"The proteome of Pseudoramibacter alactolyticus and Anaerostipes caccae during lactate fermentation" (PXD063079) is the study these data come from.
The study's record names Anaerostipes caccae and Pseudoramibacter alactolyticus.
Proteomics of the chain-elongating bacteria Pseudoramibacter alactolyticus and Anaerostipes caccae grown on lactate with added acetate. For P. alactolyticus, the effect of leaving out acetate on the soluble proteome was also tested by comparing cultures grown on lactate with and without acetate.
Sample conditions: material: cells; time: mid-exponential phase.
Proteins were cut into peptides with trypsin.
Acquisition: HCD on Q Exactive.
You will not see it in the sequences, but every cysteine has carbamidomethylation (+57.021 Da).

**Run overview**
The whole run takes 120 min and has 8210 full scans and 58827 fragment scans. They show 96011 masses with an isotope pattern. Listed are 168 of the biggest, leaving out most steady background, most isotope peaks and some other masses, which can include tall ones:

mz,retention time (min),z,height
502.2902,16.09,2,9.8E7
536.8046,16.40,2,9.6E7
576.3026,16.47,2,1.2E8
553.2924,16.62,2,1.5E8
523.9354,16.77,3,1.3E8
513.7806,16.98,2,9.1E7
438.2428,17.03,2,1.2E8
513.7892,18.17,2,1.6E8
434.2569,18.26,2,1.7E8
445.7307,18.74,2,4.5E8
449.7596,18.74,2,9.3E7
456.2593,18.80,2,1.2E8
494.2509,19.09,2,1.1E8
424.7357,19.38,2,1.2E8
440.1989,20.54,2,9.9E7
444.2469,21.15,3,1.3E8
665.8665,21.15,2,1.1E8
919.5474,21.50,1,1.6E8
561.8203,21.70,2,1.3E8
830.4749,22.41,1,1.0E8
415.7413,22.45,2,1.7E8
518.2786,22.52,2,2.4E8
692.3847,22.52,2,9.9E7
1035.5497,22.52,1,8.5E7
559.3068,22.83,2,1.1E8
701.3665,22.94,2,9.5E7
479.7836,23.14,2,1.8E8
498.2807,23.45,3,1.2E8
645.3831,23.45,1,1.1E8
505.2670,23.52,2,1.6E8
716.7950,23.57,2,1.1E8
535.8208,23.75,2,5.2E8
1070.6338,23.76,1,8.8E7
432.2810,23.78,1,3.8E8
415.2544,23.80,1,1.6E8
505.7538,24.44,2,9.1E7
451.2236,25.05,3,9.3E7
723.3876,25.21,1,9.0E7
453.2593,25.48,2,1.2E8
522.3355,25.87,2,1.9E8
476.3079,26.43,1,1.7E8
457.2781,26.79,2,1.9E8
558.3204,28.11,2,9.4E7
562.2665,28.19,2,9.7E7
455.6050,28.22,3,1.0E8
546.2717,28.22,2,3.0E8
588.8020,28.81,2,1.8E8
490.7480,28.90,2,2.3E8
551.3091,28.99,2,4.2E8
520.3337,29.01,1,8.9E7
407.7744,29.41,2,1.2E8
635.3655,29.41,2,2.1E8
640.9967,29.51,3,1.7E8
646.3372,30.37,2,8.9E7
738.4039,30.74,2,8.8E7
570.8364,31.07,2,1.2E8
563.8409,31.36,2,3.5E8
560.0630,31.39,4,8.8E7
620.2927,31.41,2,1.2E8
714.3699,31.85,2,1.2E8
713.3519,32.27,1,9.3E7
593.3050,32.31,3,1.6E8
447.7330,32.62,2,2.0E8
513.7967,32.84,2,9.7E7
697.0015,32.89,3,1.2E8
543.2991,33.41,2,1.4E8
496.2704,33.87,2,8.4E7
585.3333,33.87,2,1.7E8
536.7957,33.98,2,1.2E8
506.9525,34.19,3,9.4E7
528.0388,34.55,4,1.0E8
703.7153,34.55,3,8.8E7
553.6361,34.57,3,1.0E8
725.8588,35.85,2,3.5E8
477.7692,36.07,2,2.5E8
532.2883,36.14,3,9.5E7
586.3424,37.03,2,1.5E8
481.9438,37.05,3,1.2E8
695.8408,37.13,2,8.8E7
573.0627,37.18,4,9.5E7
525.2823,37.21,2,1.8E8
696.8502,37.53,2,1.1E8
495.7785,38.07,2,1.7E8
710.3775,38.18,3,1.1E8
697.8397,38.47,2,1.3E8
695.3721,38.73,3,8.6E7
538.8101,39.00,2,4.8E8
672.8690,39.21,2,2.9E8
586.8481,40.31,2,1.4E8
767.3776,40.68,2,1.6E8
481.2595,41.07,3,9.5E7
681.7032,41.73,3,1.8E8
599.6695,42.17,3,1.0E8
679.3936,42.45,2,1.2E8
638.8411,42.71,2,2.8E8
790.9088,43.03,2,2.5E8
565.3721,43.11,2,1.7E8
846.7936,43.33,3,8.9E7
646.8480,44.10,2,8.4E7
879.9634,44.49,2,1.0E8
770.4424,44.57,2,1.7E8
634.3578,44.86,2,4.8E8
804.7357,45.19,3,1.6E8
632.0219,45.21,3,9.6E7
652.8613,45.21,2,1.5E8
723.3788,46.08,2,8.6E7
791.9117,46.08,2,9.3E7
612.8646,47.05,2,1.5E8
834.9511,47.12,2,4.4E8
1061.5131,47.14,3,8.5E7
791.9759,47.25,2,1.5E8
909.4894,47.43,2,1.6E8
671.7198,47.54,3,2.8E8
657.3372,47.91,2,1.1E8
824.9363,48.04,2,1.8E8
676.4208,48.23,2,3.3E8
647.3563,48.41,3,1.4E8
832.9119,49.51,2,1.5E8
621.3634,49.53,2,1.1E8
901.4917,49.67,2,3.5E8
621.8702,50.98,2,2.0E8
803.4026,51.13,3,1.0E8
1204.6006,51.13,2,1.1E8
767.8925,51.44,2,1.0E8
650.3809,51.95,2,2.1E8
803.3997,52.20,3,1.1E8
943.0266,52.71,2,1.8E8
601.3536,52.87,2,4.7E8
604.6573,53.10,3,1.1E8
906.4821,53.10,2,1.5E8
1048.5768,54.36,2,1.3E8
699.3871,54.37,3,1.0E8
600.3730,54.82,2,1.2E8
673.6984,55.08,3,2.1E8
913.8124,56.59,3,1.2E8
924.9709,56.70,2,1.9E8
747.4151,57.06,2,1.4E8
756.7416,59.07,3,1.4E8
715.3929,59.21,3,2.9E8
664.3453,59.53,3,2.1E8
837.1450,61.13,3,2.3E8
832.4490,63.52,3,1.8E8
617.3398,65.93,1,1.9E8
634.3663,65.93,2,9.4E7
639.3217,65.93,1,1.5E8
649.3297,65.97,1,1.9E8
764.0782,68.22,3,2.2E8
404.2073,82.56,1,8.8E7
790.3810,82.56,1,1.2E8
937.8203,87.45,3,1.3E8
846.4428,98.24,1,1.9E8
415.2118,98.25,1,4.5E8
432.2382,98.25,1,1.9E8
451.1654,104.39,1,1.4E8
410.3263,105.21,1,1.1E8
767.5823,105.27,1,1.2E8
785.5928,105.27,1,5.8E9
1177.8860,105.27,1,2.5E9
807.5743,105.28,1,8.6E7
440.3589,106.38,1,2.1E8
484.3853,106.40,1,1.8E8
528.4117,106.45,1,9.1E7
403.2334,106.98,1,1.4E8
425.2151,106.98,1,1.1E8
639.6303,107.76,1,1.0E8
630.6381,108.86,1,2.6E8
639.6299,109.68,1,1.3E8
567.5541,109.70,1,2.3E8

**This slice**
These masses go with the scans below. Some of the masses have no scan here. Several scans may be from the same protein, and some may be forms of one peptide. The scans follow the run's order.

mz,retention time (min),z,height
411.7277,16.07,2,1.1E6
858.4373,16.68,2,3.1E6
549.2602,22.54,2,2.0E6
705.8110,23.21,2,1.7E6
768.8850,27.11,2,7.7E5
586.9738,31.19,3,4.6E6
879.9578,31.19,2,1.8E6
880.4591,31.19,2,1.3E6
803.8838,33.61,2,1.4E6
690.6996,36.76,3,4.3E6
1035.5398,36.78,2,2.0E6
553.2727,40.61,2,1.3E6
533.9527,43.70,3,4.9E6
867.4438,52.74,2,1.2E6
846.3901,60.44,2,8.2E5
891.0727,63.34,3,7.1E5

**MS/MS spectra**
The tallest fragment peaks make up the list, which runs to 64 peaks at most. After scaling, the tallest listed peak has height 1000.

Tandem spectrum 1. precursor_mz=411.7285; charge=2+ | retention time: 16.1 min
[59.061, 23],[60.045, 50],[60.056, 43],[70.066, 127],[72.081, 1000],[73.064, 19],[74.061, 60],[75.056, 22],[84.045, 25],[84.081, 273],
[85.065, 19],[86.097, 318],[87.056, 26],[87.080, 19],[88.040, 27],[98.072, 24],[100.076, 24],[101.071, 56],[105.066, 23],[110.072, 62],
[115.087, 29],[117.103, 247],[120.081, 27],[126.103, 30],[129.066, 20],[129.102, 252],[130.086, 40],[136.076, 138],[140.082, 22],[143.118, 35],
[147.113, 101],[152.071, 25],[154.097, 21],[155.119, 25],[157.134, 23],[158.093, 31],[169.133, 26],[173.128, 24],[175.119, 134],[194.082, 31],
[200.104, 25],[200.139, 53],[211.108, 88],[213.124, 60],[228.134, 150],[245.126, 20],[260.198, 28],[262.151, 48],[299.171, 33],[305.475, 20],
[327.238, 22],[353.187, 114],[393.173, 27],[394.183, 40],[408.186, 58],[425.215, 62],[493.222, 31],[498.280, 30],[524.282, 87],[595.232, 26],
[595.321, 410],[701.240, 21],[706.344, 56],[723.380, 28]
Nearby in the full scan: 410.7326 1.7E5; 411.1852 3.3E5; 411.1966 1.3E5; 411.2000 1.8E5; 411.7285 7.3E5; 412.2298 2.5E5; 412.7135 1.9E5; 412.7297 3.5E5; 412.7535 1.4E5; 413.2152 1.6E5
What each peak is: 60.045 (imm S), 72.081 (imm V), 84.045 (imm Q-17), 101.071 (imm Q), 136.076 (imm Y), 158.093 (y1-17), 175.119 (y1), 200.104 (internal QA), 200.139 (a2), 211.108 (b2-17), 228.134 (b2), 245.126 (y2-17), 262.151 (y2), 299.171 (b3), 353.187 (y6-18^2), 408.186 (y3-17), 425.215 (y3), 524.282 (y4), 595.321 (y5), 723.380 (y6)
Best hit: VQAVYSR (0.99)

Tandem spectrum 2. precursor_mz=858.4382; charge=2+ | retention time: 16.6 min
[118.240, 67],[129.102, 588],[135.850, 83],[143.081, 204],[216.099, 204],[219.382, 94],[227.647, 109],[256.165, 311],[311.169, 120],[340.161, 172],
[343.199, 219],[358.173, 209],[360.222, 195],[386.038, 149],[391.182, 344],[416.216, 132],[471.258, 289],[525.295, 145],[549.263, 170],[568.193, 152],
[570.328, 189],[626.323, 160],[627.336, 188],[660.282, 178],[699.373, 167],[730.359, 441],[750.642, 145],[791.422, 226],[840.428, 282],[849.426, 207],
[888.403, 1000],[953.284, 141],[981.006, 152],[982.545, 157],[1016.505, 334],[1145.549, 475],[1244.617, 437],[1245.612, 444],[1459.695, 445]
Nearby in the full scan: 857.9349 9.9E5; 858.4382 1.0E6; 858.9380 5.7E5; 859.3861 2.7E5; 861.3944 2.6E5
What each peak is: 143.081 (b2), 216.099 (internal SQ), 256.165 (b3), 340.161 (internal PNQ), 343.199 (b4), 391.182 (y3), 416.216 (internal GTKE), 471.258 (b5), 570.328 (b6), 660.282 (y6-17), 699.373 (b7), 730.359 (y13^2), 791.422 (b15^2), 849.426 (parent-17^2), 888.403 (y8), 1016.505 (y9), 1145.549 (y10), 1244.617 (y11), 1245.612 (y11+i), 1459.695 (y13)
Best hit: AAISQVEKPNQGTKED via the M+1 peak (0.99)

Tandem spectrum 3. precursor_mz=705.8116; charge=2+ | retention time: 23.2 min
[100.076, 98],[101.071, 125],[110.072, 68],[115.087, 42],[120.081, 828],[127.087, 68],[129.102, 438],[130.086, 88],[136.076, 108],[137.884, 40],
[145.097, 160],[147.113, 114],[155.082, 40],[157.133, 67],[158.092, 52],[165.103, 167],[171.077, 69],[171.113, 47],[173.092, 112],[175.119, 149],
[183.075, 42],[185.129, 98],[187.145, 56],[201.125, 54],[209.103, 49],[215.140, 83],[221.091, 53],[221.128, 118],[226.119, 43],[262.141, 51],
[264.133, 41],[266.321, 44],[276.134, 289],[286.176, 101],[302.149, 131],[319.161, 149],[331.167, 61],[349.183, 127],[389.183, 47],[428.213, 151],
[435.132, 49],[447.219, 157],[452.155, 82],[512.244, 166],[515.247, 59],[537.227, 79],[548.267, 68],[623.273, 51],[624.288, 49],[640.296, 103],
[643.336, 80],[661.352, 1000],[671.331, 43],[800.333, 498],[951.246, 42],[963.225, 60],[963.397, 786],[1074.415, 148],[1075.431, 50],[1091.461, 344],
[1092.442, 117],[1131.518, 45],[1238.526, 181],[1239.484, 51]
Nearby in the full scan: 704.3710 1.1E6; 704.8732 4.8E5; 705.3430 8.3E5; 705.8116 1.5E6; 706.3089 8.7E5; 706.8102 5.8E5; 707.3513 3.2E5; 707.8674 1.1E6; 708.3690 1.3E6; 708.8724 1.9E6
What each peak is: 101.071 (imm Q), 120.081 (imm F), 136.076 (imm Y), 145.097 (a2), 155.082 (b2-18), 158.092 (y1-17), 173.092 (b2), 175.119 (y1), 276.134 (internal FQ), 302.149 (b3-18), 349.183 (y3), 512.244 (y4), 537.227 (y8-18^2), 623.273 (y5-17), 800.333 (y6), 963.397 (y7), 1091.461 (y8), 1238.526 (y9)
Best hit: ATFQYCQYSSR (0.99)

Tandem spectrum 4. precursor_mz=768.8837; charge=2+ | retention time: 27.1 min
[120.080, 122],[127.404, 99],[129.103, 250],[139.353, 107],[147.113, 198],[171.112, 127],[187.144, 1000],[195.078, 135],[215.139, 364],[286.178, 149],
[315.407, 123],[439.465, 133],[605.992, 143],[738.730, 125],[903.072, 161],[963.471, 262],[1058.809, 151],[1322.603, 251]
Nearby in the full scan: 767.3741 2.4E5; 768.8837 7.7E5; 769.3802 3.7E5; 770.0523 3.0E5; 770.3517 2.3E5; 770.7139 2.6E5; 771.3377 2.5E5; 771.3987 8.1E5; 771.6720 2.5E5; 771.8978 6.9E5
What each peak is: 129.103 (y1-18), 147.113 (y1), 187.144 (a2), 215.139 (b2), 286.178 (b3), 963.471 (y8), 1322.603 (y12)
Best hit: TIASNSGELEQM(+15.99)LK (0.85); alternatively another sequence or form (0.15)

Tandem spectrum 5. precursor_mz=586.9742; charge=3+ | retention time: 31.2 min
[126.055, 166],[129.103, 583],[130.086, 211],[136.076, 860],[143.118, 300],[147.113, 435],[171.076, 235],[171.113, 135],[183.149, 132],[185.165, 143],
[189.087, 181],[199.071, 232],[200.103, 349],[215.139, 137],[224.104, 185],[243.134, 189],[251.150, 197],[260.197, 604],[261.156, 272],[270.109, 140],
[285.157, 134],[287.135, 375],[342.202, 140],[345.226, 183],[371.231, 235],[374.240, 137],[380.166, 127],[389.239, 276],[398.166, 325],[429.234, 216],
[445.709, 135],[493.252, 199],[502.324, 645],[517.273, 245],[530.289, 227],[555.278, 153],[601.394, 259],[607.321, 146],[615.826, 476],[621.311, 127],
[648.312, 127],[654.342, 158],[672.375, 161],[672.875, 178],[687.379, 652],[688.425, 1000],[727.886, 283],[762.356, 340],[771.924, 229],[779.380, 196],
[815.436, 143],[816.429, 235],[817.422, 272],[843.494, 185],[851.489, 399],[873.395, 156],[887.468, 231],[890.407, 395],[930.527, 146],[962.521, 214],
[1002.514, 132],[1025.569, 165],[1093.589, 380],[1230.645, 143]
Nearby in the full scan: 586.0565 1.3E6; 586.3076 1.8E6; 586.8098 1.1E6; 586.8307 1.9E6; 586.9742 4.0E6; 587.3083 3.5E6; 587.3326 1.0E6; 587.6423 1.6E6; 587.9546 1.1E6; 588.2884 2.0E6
What each peak is: 129.103 (y1-18), 130.086 (y1-17), 136.076 (imm Y), 147.113 (y1), 189.087 (a2), 199.071 (b2-18), 200.103 (internal AQ), 215.139 (internal LE-28), 243.134 (internal LE), 251.150 (internal IH), 260.197 (y2), 270.109 (b3-18), 287.135 (internal SAQ), 342.202 (internal VLE), 371.231 (y3-18), 380.166 (internal HNQ), 389.239 (y3), 398.166 (b4-18), 429.234 (internal SVLE), 445.709 (b8-18^2), 493.252 (internal QIHN), 502.324 (y4), 601.394 (y5), 607.321 (y10-17^2), 615.826 (y10^2), 648.312 (b6-18), 672.375 (y11^2), 672.875 (y11^2+i), 688.425 (y6), 727.886 (y12-17^2), 762.356 (b7-18), 771.924 (y13^2), 815.436 (y14^2), 851.489 (y7), 890.407 (b8-18), 962.521 (y8-17), 1093.589 (y9), 1230.645 (y10)
Best hit: ESAQIHNQYSVLELK (0.99)

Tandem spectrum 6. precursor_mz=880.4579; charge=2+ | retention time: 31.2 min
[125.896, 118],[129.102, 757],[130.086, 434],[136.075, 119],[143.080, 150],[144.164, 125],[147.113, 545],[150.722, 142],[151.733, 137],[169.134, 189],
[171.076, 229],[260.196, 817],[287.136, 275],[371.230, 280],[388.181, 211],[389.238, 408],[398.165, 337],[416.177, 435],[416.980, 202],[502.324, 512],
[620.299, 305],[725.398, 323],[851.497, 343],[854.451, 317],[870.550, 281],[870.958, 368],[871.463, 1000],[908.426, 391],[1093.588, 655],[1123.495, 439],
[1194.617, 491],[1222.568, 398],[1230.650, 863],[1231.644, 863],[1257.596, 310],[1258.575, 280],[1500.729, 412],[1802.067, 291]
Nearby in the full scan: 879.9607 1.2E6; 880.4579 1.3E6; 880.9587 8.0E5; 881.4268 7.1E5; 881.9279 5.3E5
What each peak is: 129.102 (y1-18), 130.086 (y1-17), 136.075 (imm Y), 147.113 (y1), 260.196 (y2), 287.136 (internal SAQ), 371.230 (y3-18), 388.181 (a4), 389.238 (y3), 398.165 (b4-18), 416.177 (b4), 502.324 (y4), 620.299 (b11-18^2), 851.497 (y7), 870.958 (parent-18^2), 871.463 (parent-18^2+i), 908.426 (b8), 1093.588 (y9), 1230.650 (y10), 1231.644 (y10+i), 1257.596 (b11)
Best hit: ESAQIHNQYSVLELK via the M+1 peak (0.99)

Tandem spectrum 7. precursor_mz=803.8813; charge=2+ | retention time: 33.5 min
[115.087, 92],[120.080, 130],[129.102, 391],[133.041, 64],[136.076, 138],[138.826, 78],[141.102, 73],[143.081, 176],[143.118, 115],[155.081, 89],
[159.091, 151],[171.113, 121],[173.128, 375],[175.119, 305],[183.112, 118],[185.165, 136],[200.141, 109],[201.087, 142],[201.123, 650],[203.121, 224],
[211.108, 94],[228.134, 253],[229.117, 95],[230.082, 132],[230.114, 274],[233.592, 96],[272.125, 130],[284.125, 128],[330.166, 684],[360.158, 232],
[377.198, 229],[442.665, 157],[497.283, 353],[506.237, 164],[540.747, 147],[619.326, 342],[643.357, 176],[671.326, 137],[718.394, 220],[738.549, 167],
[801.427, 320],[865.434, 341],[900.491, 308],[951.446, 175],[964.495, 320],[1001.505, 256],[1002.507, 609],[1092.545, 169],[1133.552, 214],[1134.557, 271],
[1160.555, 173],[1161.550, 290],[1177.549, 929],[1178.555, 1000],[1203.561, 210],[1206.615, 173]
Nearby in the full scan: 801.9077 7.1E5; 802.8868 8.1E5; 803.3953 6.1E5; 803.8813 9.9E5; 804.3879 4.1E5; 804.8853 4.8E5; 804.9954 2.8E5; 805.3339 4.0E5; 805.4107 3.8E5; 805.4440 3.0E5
What each peak is: 115.087 (a2), 143.081 (b2), 175.119 (y1), 272.125 (b3), 377.198 (y3), 506.237 (y4), 619.326 (y5), 718.394 (y6), 801.427 (y7-64), 865.434 (y7), 964.495 (y8), 1092.545 (y9), 1206.615 (y10)
Best hit: AAEENQVM(+15.99)VIEAMR (0.99)

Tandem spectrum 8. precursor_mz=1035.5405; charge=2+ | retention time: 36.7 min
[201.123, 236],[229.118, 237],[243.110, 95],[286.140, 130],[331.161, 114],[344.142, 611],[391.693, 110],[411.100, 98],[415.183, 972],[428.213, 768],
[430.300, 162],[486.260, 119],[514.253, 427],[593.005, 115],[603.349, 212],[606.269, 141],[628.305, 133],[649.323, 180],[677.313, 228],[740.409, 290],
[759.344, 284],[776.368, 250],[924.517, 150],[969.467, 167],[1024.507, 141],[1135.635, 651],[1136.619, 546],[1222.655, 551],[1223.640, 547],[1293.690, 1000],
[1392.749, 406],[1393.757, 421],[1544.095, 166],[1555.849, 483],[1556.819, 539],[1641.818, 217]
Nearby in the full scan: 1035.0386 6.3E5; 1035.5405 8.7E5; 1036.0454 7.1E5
What each peak is: 201.123 (a2), 229.118 (b2), 286.140 (internal DAV), 344.142 (b3), 415.183 (b4), 486.260 (a5), 514.253 (b5), 603.349 (y6), 649.323 (a6), 677.313 (b6), 740.409 (y7), 776.368 (b7), 924.517 (y9), 1135.635 (y11), 1222.655 (y12), 1293.690 (y13), 1392.749 (y14), 1393.757 (y14+i), 1555.849 (y15)
Best hit: DIDAVYVASPNALHAGQSIK via the M+1 peak (0.99)

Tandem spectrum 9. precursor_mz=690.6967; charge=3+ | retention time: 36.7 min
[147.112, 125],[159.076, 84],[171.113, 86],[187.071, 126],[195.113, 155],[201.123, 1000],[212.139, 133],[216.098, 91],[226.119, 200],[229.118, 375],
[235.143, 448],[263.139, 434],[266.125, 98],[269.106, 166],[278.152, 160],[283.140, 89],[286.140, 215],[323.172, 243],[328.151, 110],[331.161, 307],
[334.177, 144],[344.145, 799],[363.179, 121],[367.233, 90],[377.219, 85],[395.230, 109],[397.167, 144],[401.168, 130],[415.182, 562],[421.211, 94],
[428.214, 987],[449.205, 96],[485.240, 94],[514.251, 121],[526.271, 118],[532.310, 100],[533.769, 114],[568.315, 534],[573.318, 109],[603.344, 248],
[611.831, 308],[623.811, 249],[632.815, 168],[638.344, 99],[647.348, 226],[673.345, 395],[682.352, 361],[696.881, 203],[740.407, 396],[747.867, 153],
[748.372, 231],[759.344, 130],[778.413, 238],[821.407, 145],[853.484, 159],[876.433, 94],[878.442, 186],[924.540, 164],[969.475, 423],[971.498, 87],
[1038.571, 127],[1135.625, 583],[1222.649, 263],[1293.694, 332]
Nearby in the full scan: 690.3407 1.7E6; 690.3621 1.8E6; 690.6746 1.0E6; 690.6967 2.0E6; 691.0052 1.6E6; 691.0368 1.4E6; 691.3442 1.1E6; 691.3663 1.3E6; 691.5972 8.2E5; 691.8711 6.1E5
What each peak is: 147.112 (y1), 159.076 (internal AS), 171.113 (internal AV), 187.071 (internal DA), 201.123 (a2), 216.098 (internal QS), 229.118 (b2), 235.143 (internal VY-28), 263.139 (internal VY), 266.125 (internal HAG), 283.140 (internal PNA), 286.140 (internal DAV), 334.177 (internal AVY), 344.145 (b3), 397.167 (b4-18), 415.182 (b4), 421.211 (internal YVAS), 449.205 (internal DAVY), 514.251 (b5), 532.310 (y5), 568.315 (y11^2), 603.344 (y6), 611.831 (y12^2), 638.344 (y13-18^2), 647.348 (y13^2), 696.881 (y14^2), 740.407 (y7), 778.413 (y15^2), 853.484 (y8), 1038.571 (y10), 1135.625 (y11), 1222.649 (y12), 1293.694 (y13)
Best hit: DIDAVYVASPNALHAGQSIK via the M+1 peak (0.99)

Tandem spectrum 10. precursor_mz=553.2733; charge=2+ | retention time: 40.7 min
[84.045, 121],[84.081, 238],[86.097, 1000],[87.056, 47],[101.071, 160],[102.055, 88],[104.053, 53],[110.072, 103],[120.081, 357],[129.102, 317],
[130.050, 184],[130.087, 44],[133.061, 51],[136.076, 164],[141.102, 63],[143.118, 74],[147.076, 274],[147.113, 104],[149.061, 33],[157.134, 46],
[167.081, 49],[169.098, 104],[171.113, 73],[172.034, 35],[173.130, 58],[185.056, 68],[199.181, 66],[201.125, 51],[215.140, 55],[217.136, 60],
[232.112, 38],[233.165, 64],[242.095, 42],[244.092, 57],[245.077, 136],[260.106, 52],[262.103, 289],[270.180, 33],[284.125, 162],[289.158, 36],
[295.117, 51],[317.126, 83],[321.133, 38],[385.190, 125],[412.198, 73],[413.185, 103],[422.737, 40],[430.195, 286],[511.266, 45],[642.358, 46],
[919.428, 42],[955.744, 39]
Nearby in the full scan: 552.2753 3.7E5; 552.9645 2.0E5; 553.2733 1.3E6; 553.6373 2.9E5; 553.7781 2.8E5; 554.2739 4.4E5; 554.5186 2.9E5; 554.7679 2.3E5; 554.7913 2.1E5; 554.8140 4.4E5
What each peak is: 84.045 (imm Q-17), 86.097 (imm L/I), 101.071 (a1), 104.053 (imm M), 120.081 (imm F), 130.050 (y1-17), 141.102 (internal PA-28), 143.118 (internal GI-28), 147.076 (y1), 169.098 (internal PA), 171.113 (internal GI), 232.112 (a2), 242.095 (b2-18), 244.092 (y2-18), 245.077 (y2-17), 260.106 (b2), 262.103 (y2), 270.180 (internal GIV), 284.125 (internal PAD), 317.126 (b3), 412.198 (b4-18), 413.185 (b4-17), 430.195 (y4), 511.266 (b5-18)
Best hit: QMGIVFPADQ (0.85); alternatively another sequence or form (0.15)

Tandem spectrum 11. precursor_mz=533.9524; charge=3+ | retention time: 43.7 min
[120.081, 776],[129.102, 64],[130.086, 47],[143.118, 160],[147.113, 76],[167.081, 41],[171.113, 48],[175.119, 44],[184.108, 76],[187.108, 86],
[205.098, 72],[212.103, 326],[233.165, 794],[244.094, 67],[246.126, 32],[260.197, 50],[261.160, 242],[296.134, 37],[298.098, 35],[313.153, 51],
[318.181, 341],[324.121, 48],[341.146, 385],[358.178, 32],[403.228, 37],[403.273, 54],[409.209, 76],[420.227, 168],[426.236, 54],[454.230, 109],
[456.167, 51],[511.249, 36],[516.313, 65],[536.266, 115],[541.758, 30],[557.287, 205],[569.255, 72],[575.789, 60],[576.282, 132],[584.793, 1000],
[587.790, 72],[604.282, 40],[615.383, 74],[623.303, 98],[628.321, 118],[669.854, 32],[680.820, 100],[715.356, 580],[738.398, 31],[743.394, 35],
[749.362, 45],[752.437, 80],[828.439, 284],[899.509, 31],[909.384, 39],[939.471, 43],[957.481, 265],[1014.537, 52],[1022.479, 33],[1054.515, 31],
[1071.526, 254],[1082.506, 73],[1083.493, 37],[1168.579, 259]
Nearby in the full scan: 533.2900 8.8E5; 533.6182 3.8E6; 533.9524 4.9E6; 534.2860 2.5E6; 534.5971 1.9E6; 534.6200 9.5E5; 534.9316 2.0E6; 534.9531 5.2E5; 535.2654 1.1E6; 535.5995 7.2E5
What each peak is: 120.081 (imm F), 129.102 (y1-18), 130.086 (y1-17), 143.118 (internal GL-28), 147.113 (y1), 171.113 (internal GL), 184.108 (internal PN-28), 205.098 (internal FG), 212.103 (internal PN), 233.165 (a2), 244.094 (internal NE), 260.197 (y2), 261.160 (b2), 296.134 (internal SAH), 298.098 (internal HC), 318.181 (b3), 341.146 (internal PNE), 358.178 (y6^2), 420.227 (y3), 454.230 (internal LPNE), 456.167 (internal SAHC), 536.266 (y9^2), 557.287 (y4), 575.789 (y10-18^2), 576.282 (y10-17^2), 584.793 (y10^2), 628.321 (y5), 715.356 (y6), 828.439 (y7), 939.471 (y8-18), 957.481 (y8), 1071.526 (y9), 1168.579 (y10)
Best hit: LFGLPNEISAHCLK via the M+1 peak (0.99)

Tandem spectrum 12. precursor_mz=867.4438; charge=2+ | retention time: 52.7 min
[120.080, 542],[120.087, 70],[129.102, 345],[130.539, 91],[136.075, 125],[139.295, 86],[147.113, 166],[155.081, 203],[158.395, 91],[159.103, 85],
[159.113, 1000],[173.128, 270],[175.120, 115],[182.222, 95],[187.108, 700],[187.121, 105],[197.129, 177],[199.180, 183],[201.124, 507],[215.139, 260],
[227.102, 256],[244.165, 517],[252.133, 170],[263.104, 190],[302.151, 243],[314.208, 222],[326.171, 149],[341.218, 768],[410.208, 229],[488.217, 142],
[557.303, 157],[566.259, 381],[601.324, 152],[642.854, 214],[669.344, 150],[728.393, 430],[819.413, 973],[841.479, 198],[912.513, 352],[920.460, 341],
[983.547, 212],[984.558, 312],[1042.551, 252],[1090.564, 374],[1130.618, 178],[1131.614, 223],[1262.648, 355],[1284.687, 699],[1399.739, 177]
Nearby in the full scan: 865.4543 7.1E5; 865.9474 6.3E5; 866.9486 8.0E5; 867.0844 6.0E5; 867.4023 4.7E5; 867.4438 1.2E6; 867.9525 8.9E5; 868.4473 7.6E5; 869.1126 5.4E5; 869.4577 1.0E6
What each peak is: 120.080 (imm F), 129.102 (y1-18), 147.113 (y1), 159.113 (a2), 187.108 (b2), 244.165 (y2), 302.151 (internal PGF), 557.303 (y10-17^2), 642.854 (y12^2), 728.393 (y6), 841.479 (y7), 912.513 (y8), 983.547 (y9), 984.558 (y9+i), 1130.618 (y10), 1131.614 (y10+i), 1284.687 (y12)
Best hit: SVFDPGFAAIQENLPK via the M+1 peak (0.90)

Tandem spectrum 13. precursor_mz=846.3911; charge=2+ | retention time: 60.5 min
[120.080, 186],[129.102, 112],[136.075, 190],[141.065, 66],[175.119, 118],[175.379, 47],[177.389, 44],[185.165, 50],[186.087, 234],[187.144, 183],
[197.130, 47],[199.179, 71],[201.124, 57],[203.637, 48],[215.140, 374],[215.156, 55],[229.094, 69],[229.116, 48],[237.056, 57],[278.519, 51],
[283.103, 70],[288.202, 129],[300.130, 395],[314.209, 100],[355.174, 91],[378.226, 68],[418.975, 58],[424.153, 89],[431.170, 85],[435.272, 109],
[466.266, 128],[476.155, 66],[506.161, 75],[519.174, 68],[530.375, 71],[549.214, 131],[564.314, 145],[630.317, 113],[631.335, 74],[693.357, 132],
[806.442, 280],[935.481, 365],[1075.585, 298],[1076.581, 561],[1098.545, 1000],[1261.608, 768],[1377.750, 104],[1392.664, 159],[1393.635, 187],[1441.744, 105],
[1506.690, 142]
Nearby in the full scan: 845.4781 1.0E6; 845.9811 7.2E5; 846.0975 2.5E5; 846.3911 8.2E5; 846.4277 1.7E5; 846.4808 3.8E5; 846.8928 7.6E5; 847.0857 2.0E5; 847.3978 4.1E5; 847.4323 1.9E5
What each peak is: 120.080 (imm F), 136.075 (imm Y), 175.119 (y1), 186.087 (b2), 229.094 (internal NN), 283.103 (b3-17), 288.202 (y2), 300.130 (b3), 431.170 (b4), 435.272 (y3), 564.314 (y4), 693.357 (y5), 806.442 (y6), 935.481 (y7), 1098.545 (y8), 1261.608 (y9), 1506.690 (y11)
Best hit: ANNMYYEIEEFIR (0.99)

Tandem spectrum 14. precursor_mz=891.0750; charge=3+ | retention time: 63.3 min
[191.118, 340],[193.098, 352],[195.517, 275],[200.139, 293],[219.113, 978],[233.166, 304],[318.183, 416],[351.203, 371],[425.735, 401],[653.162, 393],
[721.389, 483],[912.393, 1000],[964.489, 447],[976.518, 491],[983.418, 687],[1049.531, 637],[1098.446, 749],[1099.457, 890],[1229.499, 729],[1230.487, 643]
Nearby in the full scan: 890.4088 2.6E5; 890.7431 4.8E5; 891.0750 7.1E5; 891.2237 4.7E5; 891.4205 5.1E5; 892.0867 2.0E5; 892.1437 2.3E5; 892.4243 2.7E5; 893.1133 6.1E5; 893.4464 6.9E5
What each peak is: 191.118 (a2), 219.113 (b2), 318.183 (b3), 351.203 (y3), 912.393 (y8), 983.418 (y9), 1098.446 (y10), 1099.457 (y10+i), 1229.499 (y11)
Best hit: FAVIGTNFITDNFMDAGSQCEGFK via the M+2 peak (0.85); alternatively another sequence or form (0.15)

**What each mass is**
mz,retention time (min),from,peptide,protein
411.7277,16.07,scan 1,VQAVYSR,"Oxidoreductase, NAD-binding domain protein (B0MDH6)"
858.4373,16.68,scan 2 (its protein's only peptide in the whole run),AAISQVEKPNQGTKED via the M+1 peak,yajC (rests on one peptide)
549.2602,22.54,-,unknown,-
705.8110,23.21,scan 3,ATFQYCQYSSR,"Oxidoreductase, NAD-binding domain protein (B0MDH6)"
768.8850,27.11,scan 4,TIASNSGELEQM(+15.99)LK,"Oxidoreductase, NAD-binding domain protein (B0MDH6)"
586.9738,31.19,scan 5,ESAQIHNQYSVLELK,"Oxidoreductase, NAD-binding domain protein (B0MDH6)"
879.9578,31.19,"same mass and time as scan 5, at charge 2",ESAQIHNQYSVLELK,"Oxidoreductase, NAD-binding domain protein (B0MDH6)"
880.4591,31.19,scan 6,ESAQIHNQYSVLELK via the M+1 peak,"Oxidoreductase, NAD-binding domain protein (B0MDH6)"
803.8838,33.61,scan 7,AAEENQVM(+15.99)VIEAMR,"Oxidoreductase, NAD-binding domain protein (B0MDH6)"
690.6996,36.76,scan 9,DIDAVYVASPNALHAGQSIK via the M+1 peak,"Oxidoreductase, NAD-binding domain protein (B0MDH6)"
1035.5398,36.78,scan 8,DIDAVYVASPNALHAGQSIK via the M+1 peak,"Oxidoreductase, NAD-binding domain protein (B0MDH6)"
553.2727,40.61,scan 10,QMGIVFPADQ,"Oxidoreductase, NAD-binding domain protein (B0MDH6)"
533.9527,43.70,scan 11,LFGLPNEISAHCLK via the M+1 peak,"Oxidoreductase, NAD-binding domain protein (B0MDH6)"
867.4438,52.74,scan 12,SVFDPGFAAIQENLPK via the M+1 peak,"Oxidoreductase, NAD-binding domain protein (B0MDH6)"
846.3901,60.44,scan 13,ANNMYYEIEEFIR,"Oxidoreductase, NAD-binding domain protein (B0MDH6)"
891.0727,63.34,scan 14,FAVIGTNFITDNFMDAGSQCEGFK via the M+2 peak,"Oxidoreductase, NAD-binding domain protein (B0MDH6)"

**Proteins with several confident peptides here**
- Scans 1, 3, 4, 5, 6, 7, 8, 9, 10, 11, 12, 13 and 14: 11 peptides of Oxidoreductase, NAD-binding domain protein (ANACAC_01619, B0MDH6, Anaerostipes caccae). These scans cover residues 4-34, 63-82, 95-138, 145-155, 191-204, 276-288, 294-308 and 316-325 of its 325 residues.